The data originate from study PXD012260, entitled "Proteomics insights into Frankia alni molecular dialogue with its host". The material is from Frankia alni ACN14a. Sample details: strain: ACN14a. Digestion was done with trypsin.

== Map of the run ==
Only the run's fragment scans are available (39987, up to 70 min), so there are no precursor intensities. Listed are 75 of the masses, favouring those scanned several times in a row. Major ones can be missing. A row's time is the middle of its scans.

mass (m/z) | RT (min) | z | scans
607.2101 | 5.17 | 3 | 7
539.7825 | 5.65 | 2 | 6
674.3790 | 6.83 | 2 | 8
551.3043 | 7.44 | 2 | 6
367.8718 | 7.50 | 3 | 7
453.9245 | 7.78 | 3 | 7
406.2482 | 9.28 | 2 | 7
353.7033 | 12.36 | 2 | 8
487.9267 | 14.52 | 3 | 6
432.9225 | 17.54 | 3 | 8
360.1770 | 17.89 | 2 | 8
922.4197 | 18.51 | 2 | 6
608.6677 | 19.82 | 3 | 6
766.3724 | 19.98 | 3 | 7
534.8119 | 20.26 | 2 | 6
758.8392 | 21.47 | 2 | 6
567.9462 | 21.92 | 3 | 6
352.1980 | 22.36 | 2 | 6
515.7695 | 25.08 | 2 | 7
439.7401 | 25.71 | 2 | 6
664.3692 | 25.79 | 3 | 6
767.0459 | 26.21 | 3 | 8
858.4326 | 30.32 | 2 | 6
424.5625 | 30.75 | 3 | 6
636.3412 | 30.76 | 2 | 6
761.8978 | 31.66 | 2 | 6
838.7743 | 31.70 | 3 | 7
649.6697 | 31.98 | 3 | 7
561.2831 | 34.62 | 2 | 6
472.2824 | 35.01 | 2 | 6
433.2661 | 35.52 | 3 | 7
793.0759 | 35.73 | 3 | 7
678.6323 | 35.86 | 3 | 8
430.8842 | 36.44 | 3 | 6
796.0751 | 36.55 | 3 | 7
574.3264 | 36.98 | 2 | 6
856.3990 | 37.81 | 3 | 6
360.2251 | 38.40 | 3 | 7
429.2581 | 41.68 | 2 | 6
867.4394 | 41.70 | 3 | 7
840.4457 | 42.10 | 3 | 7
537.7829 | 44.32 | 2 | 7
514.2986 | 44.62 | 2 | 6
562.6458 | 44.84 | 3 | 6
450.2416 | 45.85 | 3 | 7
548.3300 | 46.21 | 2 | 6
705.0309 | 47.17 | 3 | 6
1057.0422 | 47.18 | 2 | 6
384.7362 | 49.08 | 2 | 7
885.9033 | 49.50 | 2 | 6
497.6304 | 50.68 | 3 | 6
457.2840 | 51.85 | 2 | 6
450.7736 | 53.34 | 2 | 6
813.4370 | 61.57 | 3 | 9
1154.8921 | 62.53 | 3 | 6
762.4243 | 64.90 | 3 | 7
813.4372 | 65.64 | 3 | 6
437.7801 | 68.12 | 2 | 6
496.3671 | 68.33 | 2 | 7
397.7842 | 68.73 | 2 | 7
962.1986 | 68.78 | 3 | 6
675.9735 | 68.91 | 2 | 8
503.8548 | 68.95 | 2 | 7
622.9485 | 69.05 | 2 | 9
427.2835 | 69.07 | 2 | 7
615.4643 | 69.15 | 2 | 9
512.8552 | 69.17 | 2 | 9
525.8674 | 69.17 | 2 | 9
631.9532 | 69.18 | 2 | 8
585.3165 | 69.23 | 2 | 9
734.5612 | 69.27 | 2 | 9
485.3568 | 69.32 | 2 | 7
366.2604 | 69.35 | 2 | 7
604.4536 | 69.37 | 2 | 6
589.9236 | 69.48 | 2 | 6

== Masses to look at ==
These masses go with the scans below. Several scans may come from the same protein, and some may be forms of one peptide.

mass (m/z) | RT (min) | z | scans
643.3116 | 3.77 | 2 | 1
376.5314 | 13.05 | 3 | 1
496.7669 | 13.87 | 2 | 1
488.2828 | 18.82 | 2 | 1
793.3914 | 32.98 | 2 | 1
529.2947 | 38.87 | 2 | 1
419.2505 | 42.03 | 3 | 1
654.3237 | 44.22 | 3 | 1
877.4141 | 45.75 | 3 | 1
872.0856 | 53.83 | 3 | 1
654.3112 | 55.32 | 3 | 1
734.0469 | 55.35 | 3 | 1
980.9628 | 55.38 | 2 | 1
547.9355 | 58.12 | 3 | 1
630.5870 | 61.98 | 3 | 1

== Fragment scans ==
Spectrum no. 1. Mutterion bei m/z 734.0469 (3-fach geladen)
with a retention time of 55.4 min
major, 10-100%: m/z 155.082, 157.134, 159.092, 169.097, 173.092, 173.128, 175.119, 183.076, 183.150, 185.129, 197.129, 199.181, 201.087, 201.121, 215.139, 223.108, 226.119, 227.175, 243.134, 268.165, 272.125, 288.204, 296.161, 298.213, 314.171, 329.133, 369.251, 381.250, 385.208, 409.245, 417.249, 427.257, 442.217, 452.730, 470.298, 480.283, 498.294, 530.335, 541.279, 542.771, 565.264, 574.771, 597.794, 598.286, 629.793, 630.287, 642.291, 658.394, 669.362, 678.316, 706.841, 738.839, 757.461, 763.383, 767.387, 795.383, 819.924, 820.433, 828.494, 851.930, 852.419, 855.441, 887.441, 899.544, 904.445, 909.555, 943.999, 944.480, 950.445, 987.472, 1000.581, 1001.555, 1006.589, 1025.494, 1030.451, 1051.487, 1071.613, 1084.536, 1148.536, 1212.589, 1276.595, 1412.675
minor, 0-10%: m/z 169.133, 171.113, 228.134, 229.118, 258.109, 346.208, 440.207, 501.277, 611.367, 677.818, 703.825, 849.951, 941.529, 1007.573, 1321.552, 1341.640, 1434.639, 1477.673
Best match: EALLALLAEQPM(+15.99)HGYQMIR [99%]
Protein: PadR-like family Transcriptional regulator (FRAAL1119, Q0RRN4)
Ion assignments: 157.134 = internal AL-CO, 173.092 = a_2, 175.119 = y_1, 183.076 = b_2-H2O, 185.129 = internal AL, 199.181 = internal LL-CO, 201.087 = b_2, 226.119 = internal QP, 227.175 = internal LL, 258.109 = internal EQ, 288.204 = y_2, 296.161 = b_3-H2O, 298.213 = internal ALL, 314.171 = b_3, 369.251 = internal ALLA, 409.245 = b_4-H2O, 427.257 = b_4, 452.730 = y_7++, 470.298 = a_5, 480.283 = b_5-H2O, 498.294 = b_5, 542.771 = y_9-CH4SO++, 574.771 = y_9++, 630.287 = y_10-NH3++, 706.841 = y_12-CH4SO++, 738.839 = y_12++, 763.383 = y_13-CH4SO++, 767.387 = y_6, 795.383 = y_13++, 819.924 = y_14-CH4SO++, 820.433 = y_14-CH4SO++ isotope, 851.930 = y_14++, 855.441 = y_15-CH4SO++, 887.441 = y_15++, 904.445 = y_7, 943.999 = y_16++, 1051.487 = y_8, 1084.536 = y_9-CH4SO, 1148.536 = y_9, 1212.589 = y_10-CH4SO, 1276.595 = y_10, 1341.640 = y_11-CH4SO, 1412.675 = y_12-CH4SO

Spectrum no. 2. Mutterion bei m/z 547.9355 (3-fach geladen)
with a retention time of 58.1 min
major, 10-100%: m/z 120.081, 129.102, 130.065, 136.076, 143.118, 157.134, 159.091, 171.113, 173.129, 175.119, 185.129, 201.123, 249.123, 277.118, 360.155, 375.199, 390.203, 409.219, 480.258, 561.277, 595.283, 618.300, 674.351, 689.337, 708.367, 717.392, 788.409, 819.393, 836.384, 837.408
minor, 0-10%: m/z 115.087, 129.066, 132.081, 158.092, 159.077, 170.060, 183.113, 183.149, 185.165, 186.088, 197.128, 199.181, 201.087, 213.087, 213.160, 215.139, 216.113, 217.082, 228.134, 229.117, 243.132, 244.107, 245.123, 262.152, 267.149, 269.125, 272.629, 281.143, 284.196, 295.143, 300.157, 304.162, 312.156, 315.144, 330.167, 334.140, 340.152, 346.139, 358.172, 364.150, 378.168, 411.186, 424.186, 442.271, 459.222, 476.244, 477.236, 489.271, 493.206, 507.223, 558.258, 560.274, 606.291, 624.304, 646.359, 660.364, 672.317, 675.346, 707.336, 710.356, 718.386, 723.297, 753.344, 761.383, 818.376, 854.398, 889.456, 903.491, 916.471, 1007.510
Best match: LSEFFETVAGWAER [99%]
Protein: PadR-like family Transcriptional regulator (FRAAL1119, Q0RRN4)
Ion assignments: 120.081 = Imm-F, 129.066 = internal AG, 143.118 = internal VA-CO, 158.092 = y_1-NH3, 159.091 = Imm-W, 171.113 = internal VA, 173.129 = a_2, 175.119 = y_1, 183.113 = b_2-H2O, 201.087 = internal AE, 201.123 = b_2, 216.113 = internal GW-CO, 217.082 = internal SE, 228.134 = internal VAG, 244.107 = internal GW, 249.123 = internal EF-CO, 267.149 = internal FF-CO, 272.629 = y_4-NH3++, 277.118 = internal EF, 281.143 = y_4++, 295.143 = internal FF, 304.162 = y_2, 312.156 = b_3-H2O, 315.144 = internal AGW, 330.167 = b_3, 346.139 = internal SEF-H2O, 358.172 = y_3-NH3, 360.155 = internal FET-H2O, 364.150 = internal SEF, 375.199 = y_3, 378.168 = internal FET, 424.186 = internal EFF, 459.222 = b_4-H2O, 477.236 = b_4, 561.277 = y_4, 606.291 = b_5-H2O, 618.300 = y_5, 624.304 = b_5, 672.317 = y_6-NH3, 689.337 = y_6, 753.344 = b_6, 788.409 = y_7, 836.384 = b_7-H2O, 854.398 = b_7, 889.456 = y_8

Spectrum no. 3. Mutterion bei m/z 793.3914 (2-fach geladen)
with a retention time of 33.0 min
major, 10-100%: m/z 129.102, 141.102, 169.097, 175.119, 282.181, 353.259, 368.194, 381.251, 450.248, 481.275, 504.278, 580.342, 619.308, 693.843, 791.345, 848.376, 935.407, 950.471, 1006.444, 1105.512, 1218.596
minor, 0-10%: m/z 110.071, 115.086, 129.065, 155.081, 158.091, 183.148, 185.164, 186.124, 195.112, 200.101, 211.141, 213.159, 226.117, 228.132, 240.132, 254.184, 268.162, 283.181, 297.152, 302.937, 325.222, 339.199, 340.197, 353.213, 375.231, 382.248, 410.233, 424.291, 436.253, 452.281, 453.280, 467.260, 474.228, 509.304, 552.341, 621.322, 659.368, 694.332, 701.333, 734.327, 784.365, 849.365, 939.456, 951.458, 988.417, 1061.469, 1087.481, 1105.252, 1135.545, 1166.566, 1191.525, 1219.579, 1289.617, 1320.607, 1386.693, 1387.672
Best match: GAAPALVASGGDDETVR [99%]
Protein: Serine/threonine-protein kinase pkwA (FRAAL5541, Q0RED6)
Ion assignments: 129.065 = b_2, 141.102 = internal AP-CO, 158.091 = y_1-NH3, 169.097 = internal AP, 175.119 = y_1, 185.164 = internal LV-CO, 200.101 = b_3, 213.159 = internal LV, 240.132 = internal AAP, 282.181 = internal PAL, 297.152 = b_4, 340.197 = a_5, 368.194 = b_5, 375.231 = y_3, 381.251 = internal PALV, 453.280 = a_6, 481.275 = b_6, 504.278 = y_4, 580.342 = b_7, 619.308 = y_5, 693.843 = y_14++, 734.327 = y_6, 791.345 = y_7, 848.376 = y_8, 935.407 = y_9, 988.417 = y_10-H2O, 1006.444 = y_10, 1087.481 = y_11-H2O, 1105.512 = y_11, 1218.596 = y_12, 1289.617 = y_13, 1386.693 = y_14

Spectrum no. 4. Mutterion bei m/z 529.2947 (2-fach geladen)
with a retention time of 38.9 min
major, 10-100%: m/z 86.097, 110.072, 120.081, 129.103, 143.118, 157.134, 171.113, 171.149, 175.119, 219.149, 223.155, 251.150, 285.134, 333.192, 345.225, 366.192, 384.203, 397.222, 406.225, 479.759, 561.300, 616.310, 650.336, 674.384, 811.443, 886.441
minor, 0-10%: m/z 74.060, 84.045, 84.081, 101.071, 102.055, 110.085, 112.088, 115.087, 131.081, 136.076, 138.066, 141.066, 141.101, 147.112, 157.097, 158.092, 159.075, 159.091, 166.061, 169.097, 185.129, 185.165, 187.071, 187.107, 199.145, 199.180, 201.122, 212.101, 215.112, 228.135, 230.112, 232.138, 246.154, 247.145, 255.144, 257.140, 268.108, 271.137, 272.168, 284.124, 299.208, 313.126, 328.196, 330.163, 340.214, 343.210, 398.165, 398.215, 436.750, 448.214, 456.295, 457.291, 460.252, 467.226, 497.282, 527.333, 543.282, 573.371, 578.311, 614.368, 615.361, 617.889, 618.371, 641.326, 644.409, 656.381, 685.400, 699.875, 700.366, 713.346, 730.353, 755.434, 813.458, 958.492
Best match: VFHLTDLGR [99%]
Protein: PadR-like family Transcriptional regulator (FRAAL1119, Q0RRN4)
Ion assignments: 74.060 = Imm-T, 86.097 = Imm-L/I, 110.072 = Imm-H, 112.088 = Imm-R-NH3, 120.081 = Imm-F, 158.092 = y_1-NH3, 175.119 = y_1, 215.112 = y_2-NH3, 219.149 = a_2, 223.155 = internal HL-CO, 232.138 = y_2, 247.145 = b_2, 251.150 = internal HL, 257.140 = internal FH-CO, 285.134 = internal FH, 328.196 = y_3-NH3, 330.163 = internal LTD, 345.225 = y_3, 366.192 = b_3-H2O, 384.203 = b_3, 397.222 = y_7-H2O++, 406.225 = y_7++, 460.252 = y_4, 467.226 = internal HLTD, 479.759 = y_8++, 561.300 = y_5, 674.384 = y_6, 811.443 = y_7
Further peaks fit a co-eluting peptide: AVGVNPADWK/2 at m/z 528.78, with 147.112 = y_1, 171.113 = b_2, 228.135 = b_3, 333.192 = y_2, 616.310 = y_5, 730.353 = y_6, 886.441 = y_8

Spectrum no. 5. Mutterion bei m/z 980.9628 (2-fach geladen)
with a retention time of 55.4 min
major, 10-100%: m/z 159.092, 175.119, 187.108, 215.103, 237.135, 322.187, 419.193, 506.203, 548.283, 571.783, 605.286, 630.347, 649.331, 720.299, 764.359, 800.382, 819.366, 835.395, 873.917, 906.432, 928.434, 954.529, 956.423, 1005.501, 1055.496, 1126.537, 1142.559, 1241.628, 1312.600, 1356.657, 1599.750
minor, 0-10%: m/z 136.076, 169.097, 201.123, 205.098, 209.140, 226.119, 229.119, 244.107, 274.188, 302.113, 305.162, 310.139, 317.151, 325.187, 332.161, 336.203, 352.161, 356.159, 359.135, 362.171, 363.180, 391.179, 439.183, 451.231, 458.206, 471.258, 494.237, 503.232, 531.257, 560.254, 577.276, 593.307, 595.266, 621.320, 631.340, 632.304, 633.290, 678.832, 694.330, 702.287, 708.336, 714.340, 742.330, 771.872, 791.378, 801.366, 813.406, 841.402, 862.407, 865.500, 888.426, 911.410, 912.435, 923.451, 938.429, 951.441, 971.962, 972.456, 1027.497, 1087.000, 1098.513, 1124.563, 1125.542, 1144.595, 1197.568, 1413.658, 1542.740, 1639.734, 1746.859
Best match: DVFGWDVHVAADTPEFR [99%]
Protein: Hydroxylase (FRAAL0383, Q0RTN9)
Ion assignments: 159.092 = Imm-W, 175.119 = y_1, 187.108 = a_2, 205.098 = internal FG, 209.140 = internal VH-CO, 215.103 = b_2, 237.135 = internal VH, 244.107 = internal GW, 302.113 = internal WD, 305.162 = y_2-NH3, 322.187 = y_2, 336.203 = internal VHV, 352.161 = internal DVH, 359.135 = internal GWD, 362.171 = b_3, 391.179 = internal FGW, 419.193 = b_4, 451.231 = y_3, 458.206 = internal GWDV, 506.203 = internal FGWD, 531.257 = y_4-NH3, 548.283 = y_4, 571.783 = y_10++, 621.320 = y_11++, 632.304 = y_5-NH3, 649.331 = y_5, 678.832 = y_12++, 702.287 = b_6-H2O, 720.299 = b_6, 764.359 = y_6, 771.872 = y_13++, 791.378 = y_14-H2O++, 800.382 = y_14++, 819.366 = b_7, 835.395 = y_7, 873.917 = y_15++, 888.426 = y_8-H2O, 906.432 = y_8, 923.451 = y_16++, 928.434 = a_8, 956.423 = b_8, 971.962 = prec-H2O++, 972.456 = prec-NH3++, 1005.501 = y_9, 1027.497 = a_9, 1055.496 = b_9, 1125.542 = y_10-NH3, 1126.537 = b_10, 1142.559 = y_10, 1197.568 = b_11, 1241.628 = y_11, 1312.600 = b_12, 1356.657 = y_12, 1542.740 = y_13, 1599.750 = y_14, 1639.734 = b_15

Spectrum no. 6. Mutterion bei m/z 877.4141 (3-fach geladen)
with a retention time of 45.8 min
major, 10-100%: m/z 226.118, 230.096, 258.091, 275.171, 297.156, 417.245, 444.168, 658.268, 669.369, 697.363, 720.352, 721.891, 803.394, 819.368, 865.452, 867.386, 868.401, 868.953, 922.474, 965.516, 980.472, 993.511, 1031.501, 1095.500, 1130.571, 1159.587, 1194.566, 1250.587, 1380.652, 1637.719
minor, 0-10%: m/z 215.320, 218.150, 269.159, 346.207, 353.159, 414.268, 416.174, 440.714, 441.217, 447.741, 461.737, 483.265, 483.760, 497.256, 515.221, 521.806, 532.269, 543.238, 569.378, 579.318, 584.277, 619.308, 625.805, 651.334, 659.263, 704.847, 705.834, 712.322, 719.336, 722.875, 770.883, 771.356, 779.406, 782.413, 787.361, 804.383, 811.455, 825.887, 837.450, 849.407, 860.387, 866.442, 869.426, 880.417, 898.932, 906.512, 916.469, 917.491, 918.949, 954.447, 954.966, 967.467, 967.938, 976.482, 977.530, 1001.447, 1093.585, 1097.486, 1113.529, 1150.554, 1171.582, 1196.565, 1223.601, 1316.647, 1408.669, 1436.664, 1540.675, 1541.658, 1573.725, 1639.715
Best match: PTRDNIPAGAPC(+57.02)WVDLM(+15.99)TSDAAGAK [99%]
Protein: Hydroxylase (FRAAL0383, Q0RTN9)
Ion assignments: 218.150 = y_2, 226.118 = internal PAG, 230.096 = internal PC(+57.02)-CO, 258.091 = internal PC(+57.02), 275.171 = y_3, 297.156 = internal PAGA, 346.207 = y_4, 417.245 = y_5, 444.168 = internal PC(+57.02)W, 461.737 = b_9++, 497.256 = b_10++, 532.269 = y_6, 543.238 = internal PC(+57.02)WV, 584.277 = b_5, 619.308 = y_7, 625.805 = b_12++, 658.268 = internal PC(+57.02)WVD, 669.369 = a_6, 697.363 = b_6, 720.352 = y_8, 803.394 = y_9-CH4SO, 819.368 = y_15++, 825.887 = b_15++, 865.452 = b_8, 867.386 = y_9, 916.469 = y_10-CH4SO, 922.474 = b_9, 965.516 = a_10, 976.482 = b_10-NH3, 980.472 = y_10, 993.511 = b_10, 1031.501 = y_11-CH4SO, 1095.500 = y_11, 1130.571 = y_12-CH4SO, 1194.566 = y_12, 1250.587 = b_12, 1316.647 = y_13-CH4SO, 1380.652 = y_13, 1408.669 = a_13, 1436.664 = b_13, 1540.675 = y_14, 1573.725 = y_15-CH4SO, 1637.719 = y_15

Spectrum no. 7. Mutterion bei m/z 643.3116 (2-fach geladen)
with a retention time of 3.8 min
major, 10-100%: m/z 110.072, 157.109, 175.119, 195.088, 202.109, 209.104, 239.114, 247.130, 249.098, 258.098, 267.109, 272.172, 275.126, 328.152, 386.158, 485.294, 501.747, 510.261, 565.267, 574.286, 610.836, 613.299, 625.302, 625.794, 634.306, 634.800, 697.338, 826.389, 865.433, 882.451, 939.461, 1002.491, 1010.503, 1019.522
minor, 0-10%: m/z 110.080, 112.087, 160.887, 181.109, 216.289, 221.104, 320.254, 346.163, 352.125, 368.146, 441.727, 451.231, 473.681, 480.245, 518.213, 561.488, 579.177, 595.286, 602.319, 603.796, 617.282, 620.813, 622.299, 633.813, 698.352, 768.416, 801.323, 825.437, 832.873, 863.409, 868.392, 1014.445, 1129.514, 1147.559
Best match: HEHGGPGEGRPR [99%]
Protein: PadR-like family Transcriptional regulator (FRAAL1119, Q0RRN4)
Ion assignments: 110.072 = Imm-H, 112.087 = Imm-R-NH3, 157.109 = y_1-H2O, 175.119 = y_1, 195.088 = internal HG, 239.114 = a_2, 249.098 = b_2-H2O, 267.109 = b_2, 272.172 = y_2, 386.158 = b_3-H2O, 441.727 = y_9++, 485.294 = y_4, 501.747 = y_10-NH3++, 510.261 = y_10++, 518.213 = b_5, 634.306 = prec-H2O++, 634.800 = prec-NH3++, 768.416 = y_7, 801.323 = b_8, 825.437 = y_8, 865.433 = y_9-NH3, 882.451 = y_9, 1002.491 = y_10-NH3, 1014.445 = b_10, 1019.522 = y_10

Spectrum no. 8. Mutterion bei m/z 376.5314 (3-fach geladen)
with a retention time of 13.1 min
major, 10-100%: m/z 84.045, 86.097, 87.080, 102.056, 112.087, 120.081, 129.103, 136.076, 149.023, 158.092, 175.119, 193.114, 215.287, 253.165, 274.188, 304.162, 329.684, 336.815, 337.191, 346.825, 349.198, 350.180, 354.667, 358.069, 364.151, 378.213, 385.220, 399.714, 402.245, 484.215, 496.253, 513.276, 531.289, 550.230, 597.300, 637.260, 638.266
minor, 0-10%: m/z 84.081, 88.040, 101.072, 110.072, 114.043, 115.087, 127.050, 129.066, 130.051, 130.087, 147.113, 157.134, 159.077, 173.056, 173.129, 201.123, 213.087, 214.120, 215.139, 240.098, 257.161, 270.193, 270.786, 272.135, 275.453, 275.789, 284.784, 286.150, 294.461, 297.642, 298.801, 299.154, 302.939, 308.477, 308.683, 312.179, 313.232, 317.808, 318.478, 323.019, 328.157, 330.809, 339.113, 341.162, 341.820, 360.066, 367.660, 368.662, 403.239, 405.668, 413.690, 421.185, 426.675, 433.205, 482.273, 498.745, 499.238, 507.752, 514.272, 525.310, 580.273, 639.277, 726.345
Best match: IRDPDEQVR [99%]
Protein: Aminoglycoside phosphotransferase domain-containing protein (FRAAL4112, Q0RIB6)
Ion assignments: 84.045 = Imm-E-H2O, 86.097 = Imm-L/I, 88.040 = Imm-D, 101.072 = Imm-Q, 102.056 = Imm-E, 112.087 = Imm-R-NH3, 158.092 = y_1-NH3, 175.119 = y_1, 193.114 = b_3++, 213.087 = internal DP, 253.165 = b_2-NH3, 257.161 = y_2-NH3, 270.193 = b_2, 272.135 = internal RD, 274.188 = y_2, 299.154 = b_5++, 354.667 = b_6-H2O++, 385.220 = b_3, 402.245 = y_3, 421.185 = y_7-NH3++, 482.273 = b_4, 484.215 = internal RDPD, 498.745 = y_8-H2O++, 499.238 = y_8-NH3++, 507.752 = y_8++, 513.276 = y_4-H2O, 531.289 = y_4, 580.273 = b_5-NH3, 597.300 = b_5, 726.345 = b_6

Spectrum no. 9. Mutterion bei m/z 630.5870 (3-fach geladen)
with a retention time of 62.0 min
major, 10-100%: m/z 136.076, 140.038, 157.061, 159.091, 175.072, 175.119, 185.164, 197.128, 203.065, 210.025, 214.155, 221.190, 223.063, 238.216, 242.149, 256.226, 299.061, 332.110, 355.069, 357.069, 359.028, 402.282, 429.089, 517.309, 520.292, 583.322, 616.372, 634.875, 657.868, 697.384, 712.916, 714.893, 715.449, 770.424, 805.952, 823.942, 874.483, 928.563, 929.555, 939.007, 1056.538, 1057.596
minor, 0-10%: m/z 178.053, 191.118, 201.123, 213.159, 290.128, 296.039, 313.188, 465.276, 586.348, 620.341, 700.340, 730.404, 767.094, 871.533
Best match: unassigned
Part of the spectrum fits: QIAFNSGLEGGVVVDKVR/3 at m/z 630.01, with 175.119 = y_1, 242.149 = b_2, 313.188 = b_3, 402.282 = y_3, 517.309 = y_4, 715.449 = y_6, 871.533 = y_8, 928.563 = y_9, 1057.596 = y_10

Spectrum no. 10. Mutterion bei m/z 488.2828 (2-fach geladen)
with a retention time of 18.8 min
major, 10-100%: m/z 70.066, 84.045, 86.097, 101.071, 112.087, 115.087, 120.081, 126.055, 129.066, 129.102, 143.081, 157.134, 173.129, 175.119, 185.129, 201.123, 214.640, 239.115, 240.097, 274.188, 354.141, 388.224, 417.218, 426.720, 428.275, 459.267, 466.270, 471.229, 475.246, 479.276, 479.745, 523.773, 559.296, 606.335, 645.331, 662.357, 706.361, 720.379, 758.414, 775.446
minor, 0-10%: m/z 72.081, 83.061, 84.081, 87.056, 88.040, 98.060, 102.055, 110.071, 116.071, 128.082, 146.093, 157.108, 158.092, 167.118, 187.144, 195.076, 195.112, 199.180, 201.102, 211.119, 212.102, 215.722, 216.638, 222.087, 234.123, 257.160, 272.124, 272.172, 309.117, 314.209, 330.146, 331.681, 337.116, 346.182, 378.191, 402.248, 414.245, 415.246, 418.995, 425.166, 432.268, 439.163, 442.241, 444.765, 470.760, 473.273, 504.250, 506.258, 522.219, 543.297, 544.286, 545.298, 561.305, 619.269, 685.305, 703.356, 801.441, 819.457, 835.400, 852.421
Best match: SLLTETRR [99%]
Protein: PadR-like family Transcriptional regulator (FRAAL1119, Q0RRN4)
Ion assignments: 84.045 = Imm-E-H2O, 86.097 = Imm-L/I, 102.055 = Imm-E, 112.087 = Imm-R-NH3, 157.108 = y_1-H2O, 158.092 = y_1-NH3, 173.129 = a_2, 175.119 = y_1, 201.123 = b_2, 314.209 = b_3, 331.681 = y_5++, 388.224 = y_6++, 415.246 = y_3-NH3, 432.268 = y_3, 444.765 = y_7++, 479.276 = prec-H2O++, 543.297 = y_4-H2O, 544.286 = y_4-NH3, 561.305 = y_4, 645.331 = y_5-NH3, 662.357 = y_5, 758.414 = y_6-NH3, 775.446 = y_6, 801.441 = b_7
Further peaks fit a co-eluting peptide: QQNFGQVR/2 at m/z 488.75, with 274.188 = y_2, 402.248 = y_3, 459.267 = y_4, 606.335 = y_5, 720.379 = y_6

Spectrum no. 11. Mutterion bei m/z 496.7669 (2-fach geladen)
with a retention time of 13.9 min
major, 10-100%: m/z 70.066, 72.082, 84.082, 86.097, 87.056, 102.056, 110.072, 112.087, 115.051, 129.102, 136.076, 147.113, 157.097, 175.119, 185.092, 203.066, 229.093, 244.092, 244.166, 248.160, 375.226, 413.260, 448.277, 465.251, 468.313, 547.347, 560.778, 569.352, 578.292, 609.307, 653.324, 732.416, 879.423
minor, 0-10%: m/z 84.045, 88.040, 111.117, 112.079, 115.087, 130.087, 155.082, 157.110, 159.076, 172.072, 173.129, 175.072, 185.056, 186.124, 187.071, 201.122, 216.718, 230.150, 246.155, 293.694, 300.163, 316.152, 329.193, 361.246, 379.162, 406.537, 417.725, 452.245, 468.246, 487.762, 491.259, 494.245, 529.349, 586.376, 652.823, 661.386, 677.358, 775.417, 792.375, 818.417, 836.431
Best match: GGEYGVVRR [75%]
Protein: Enoyl CoA dehydratase/isomerase (FRAAL2442, Q0RN05), if the peptide is right
Ion assignments: 72.082 = Imm-V, 84.045 = Imm-E-H2O, 87.056 = a_2, 102.056 = Imm-E, 112.087 = Imm-R-NH3, 115.051 = b_2, 136.076 = Imm-Y, 157.110 = y_1-H2O, 175.119 = y_1, 244.092 = b_3, 293.694 = y_5++, 375.226 = y_6++, 413.260 = y_3-NH3, 487.762 = prec-H2O++, 569.352 = y_5-NH3, 586.376 = y_5, 732.416 = y_6-NH3, 818.417 = b_8

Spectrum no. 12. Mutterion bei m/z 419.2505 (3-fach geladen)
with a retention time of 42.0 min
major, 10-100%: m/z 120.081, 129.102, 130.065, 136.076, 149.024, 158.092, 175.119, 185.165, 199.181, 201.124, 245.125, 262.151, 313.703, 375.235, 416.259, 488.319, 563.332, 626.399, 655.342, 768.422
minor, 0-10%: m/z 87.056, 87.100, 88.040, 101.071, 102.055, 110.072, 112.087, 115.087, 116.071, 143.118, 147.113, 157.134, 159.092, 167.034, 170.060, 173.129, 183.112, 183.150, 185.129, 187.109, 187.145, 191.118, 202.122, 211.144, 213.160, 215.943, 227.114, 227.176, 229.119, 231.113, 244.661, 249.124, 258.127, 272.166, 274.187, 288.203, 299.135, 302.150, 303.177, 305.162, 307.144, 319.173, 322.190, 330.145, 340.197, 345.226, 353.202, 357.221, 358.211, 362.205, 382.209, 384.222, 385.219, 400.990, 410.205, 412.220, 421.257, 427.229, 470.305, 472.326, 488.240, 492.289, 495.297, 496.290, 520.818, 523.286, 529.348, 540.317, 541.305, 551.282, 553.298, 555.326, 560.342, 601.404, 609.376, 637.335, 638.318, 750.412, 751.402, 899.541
Best match: DLKPSNILLSR [99%]
Protein: Serine/threonine-protein kinase pkwA (FRAAL5541, Q0RED6)
Ion assignments: 87.056 = Imm-N, 88.040 = a_1, 112.087 = Imm-R-NH3, 158.092 = y_1-NH3, 175.119 = y_1, 199.181 = internal IL-CO, 201.124 = a_2, 227.176 = internal IL, 229.119 = b_2, 244.661 = y_4++, 245.125 = y_2-NH3, 262.151 = y_2, 299.135 = internal PSN, 319.173 = b_6-H2O++, 357.221 = y_3-H2O, 358.211 = y_3-NH3, 375.235 = y_3, 412.220 = internal PSNI, 427.229 = internal KPSN, 470.305 = y_4-H2O, 488.319 = y_4, 523.286 = b_5-H2O, 601.404 = y_5, 637.335 = b_6-H2O, 638.318 = b_6-NH3, 655.342 = b_6, 750.412 = b_7-H2O, 751.402 = b_7-NH3, 768.422 = b_7, 899.541 = y_8

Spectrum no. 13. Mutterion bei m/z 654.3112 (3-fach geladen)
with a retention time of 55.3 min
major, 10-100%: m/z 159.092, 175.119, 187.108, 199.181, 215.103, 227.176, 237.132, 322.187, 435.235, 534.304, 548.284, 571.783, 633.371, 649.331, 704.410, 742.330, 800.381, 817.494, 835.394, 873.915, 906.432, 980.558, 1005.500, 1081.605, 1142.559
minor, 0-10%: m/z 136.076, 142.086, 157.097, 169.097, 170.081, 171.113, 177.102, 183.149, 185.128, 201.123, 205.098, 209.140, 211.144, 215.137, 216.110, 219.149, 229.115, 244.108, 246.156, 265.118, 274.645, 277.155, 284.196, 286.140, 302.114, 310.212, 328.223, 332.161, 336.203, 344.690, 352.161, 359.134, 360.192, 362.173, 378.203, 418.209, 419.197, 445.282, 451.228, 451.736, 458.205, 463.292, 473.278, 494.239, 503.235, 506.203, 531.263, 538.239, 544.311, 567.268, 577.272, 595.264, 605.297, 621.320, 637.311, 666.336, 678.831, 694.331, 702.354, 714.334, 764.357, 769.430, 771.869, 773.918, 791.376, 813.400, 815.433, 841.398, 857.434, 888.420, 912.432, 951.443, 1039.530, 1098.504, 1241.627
Same neutral mass as scan 5, at another charge and at about the same time. The peaks in common include that scan's y_10, y_10++, y_11, y_11++, y_12++, y_13++, y_14++ and y_15++.
Best match: DVFGWDVHVAADTPEFR [99%]
Protein: Hydroxylase (FRAAL0383, Q0RTN9)
Ion assignments: 159.092 = Imm-W, 171.113 = internal VA, 175.119 = y_1, 177.102 = internal FG-CO, 187.108 = a_2, 205.098 = internal FG, 209.140 = internal VH-CO, 215.103 = b_2, 237.132 = internal VH, 244.108 = internal GW, 274.645 = y_4++, 302.114 = internal WD, 322.187 = y_2, 336.203 = internal VHV, 352.161 = internal DVH, 359.134 = internal GWD, 362.173 = b_3, 419.197 = b_4, 451.228 = y_3, 458.205 = internal GWDV, 506.203 = internal FGWD, 538.239 = internal WDVH, 548.284 = y_4, 571.783 = y_10++, 621.320 = y_11++, 649.331 = y_5, 678.831 = y_12++, 764.357 = y_6, 771.869 = y_13++, 791.376 = y_14-H2O++, 800.381 = y_14++, 835.394 = y_7, 873.915 = y_15++, 888.420 = y_8-H2O, 906.432 = y_8, 1005.500 = y_9, 1142.559 = y_10, 1241.627 = y_11

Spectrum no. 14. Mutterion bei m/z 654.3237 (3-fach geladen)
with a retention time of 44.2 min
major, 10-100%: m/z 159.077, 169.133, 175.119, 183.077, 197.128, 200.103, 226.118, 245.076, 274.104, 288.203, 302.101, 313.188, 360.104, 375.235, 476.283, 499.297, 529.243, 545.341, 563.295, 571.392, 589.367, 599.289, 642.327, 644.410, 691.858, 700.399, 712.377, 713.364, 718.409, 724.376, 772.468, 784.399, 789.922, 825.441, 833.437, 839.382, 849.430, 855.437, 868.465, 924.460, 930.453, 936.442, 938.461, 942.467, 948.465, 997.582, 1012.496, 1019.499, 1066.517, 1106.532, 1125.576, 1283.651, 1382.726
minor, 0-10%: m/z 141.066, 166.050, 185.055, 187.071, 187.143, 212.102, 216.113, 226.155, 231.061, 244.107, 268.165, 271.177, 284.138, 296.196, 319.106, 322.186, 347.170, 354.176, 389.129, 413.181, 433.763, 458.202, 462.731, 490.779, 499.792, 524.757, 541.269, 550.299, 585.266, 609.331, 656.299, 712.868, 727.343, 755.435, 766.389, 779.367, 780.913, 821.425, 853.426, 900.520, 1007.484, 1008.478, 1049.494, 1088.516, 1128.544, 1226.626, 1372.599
Best match: KPWETAAASADDELTSLR [99%]
Protein: PadR-like family Transcriptional regulator (FRAAL1119, Q0RRN4)
Ion assignments: 141.066 = internal AS-H2O, 159.077 = internal AS, 175.119 = y_1, 187.071 = internal AD, 226.155 = b_2, 231.061 = internal DD, 245.076 = internal DE, 271.177 = y_2-NH3, 274.104 = internal SAD, 284.138 = internal PW, 288.203 = y_2, 360.104 = internal DDE, 375.235 = y_3, 389.129 = internal SADD, 413.181 = internal PWE, 462.731 = b_9-H2O++, 476.283 = y_4, 585.266 = internal PWETA, 589.367 = y_5, 642.327 = b_5, 700.399 = y_6-H2O, 713.364 = b_6, 718.409 = y_6, 766.389 = b_7-H2O, 784.399 = b_7, 833.437 = y_7, 855.437 = b_8, 924.460 = b_9-H2O, 930.453 = y_8-H2O, 942.467 = b_9, 948.465 = y_8, 1019.499 = y_9, 1088.516 = y_10-H2O, 1106.532 = y_10, 1372.599 = b_13

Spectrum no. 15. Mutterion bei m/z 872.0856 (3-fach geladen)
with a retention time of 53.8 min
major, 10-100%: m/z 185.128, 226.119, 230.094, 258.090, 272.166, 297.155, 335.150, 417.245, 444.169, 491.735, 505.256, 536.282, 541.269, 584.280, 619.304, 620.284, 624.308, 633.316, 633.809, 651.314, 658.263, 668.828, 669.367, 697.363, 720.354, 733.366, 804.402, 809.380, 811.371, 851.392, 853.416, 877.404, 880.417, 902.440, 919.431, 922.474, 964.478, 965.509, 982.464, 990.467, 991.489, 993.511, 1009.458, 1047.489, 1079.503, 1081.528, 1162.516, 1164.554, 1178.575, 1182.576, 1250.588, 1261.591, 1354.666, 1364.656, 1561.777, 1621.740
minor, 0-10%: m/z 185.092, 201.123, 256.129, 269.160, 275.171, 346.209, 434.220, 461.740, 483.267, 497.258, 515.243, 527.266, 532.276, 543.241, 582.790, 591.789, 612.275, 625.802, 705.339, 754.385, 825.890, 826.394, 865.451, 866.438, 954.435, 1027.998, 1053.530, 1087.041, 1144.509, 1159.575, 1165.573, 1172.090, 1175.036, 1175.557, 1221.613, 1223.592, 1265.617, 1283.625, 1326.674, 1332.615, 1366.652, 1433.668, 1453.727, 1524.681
Against scan 6, this peptide measures about 15.99 Da lighter. The peaks in common include that scan's b_12++, b_15++, y_3, y_4, y_5, y_6, y_7 and y_8. Moved by the same mass: that scan's y_9 to 851.392, y_10 to 964.478, y_11 to 1079.503, y_12 to 1178.575, y_13 to 1364.656.
Best match: PTRDNIPAGAPC(+57.02)WVDLMTSDAAGAK [99%]
Protein: Hydroxylase (FRAAL0383, Q0RTN9)
Ion assignments: 201.123 = y_2-NH3, 226.119 = internal PAG, 275.171 = y_3, 297.155 = internal PAGA, 346.209 = y_4, 417.245 = y_5, 444.169 = internal PC(+57.02)W, 461.740 = b_9++, 497.258 = b_10++, 515.243 = y_6-NH3, 532.276 = y_6, 543.241 = internal PC(+57.02)WV, 584.280 = b_5, 619.304 = y_7, 625.802 = b_12++, 658.263 = internal PC(+57.02)WVD, 669.367 = a_6, 697.363 = b_6, 720.354 = y_8, 811.371 = y_15++, 825.890 = b_15++, 826.394 = b_15++ isotope, 851.392 = y_9, 865.451 = b_8, 922.474 = b_9, 964.478 = y_10, 993.511 = b_10, 1079.503 = y_11, 1178.575 = y_12, 1250.588 = b_12, 1364.656 = y_13, 1524.681 = y_14, 1621.740 = y_15

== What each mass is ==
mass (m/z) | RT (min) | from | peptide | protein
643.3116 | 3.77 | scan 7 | HEHGGPGEGRPR | PadR-like family Transcriptional regulator (Q0RRN4)
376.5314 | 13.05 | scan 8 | IRDPDEQVR | Aminoglycoside phosphotransferase domain-containing protein (Q0RIB6)
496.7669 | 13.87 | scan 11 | GGEYGVVRR (uncertain) | Enoyl CoA dehydratase/isomerase (Q0RN05), if the peptide is right
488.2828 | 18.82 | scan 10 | SLLTETRR | PadR-like family Transcriptional regulator (Q0RRN4)
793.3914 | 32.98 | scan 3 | GAAPALVASGGDDETVR | Serine/threonine-protein kinase pkwA (Q0RED6)
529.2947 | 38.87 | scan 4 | VFHLTDLGR | PadR-like family Transcriptional regulator (Q0RRN4)
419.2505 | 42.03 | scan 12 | DLKPSNILLSR | Serine/threonine-protein kinase pkwA (Q0RED6)
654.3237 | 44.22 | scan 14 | KPWETAAASADDELTSLR | PadR-like family Transcriptional regulator (Q0RRN4)
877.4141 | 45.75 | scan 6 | PTRDNIPAGAPC(+57.02)WVDLM(+15.99)TSDAAGAK | Hydroxylase (Q0RTN9)
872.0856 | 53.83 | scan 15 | PTRDNIPAGAPC(+57.02)WVDLMTSDAAGAK | Hydroxylase (Q0RTN9)
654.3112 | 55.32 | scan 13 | DVFGWDVHVAADTPEFR | Hydroxylase (Q0RTN9)
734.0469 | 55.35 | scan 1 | EALLALLAEQPM(+15.99)HGYQMIR | PadR-like family Transcriptional regulator (Q0RRN4)
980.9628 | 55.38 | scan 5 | DVFGWDVHVAADTPEFR | Hydroxylase (Q0RTN9)
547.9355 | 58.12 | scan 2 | LSEFFETVAGWAER | PadR-like family Transcriptional regulator (Q0RRN4)
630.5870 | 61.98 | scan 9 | unassigned | -

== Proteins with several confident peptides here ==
- Scans 1, 2, 4, 7, 10 and 14: 6 peptides of PadR-like family Transcriptional regulator (FRAAL1119, Q0RRN4). These scans cover residues 34-47, 76-87, 134-152, 192-200, 211-228 and 255-262 of its 313 residues.
- Scans 3 and 12: 2 peptides of Serine/threonine-protein kinase pkwA (FRAAL5541, Q0RED6). These scans cover residues 168-178 and 857-873 of its 958 residues.
- Scans 5, 6, 13 and 15: 2 peptides of Hydroxylase (FRAAL0383, Q0RTN9). These scans cover residues 2-26 and 159-175 of its 263 residues.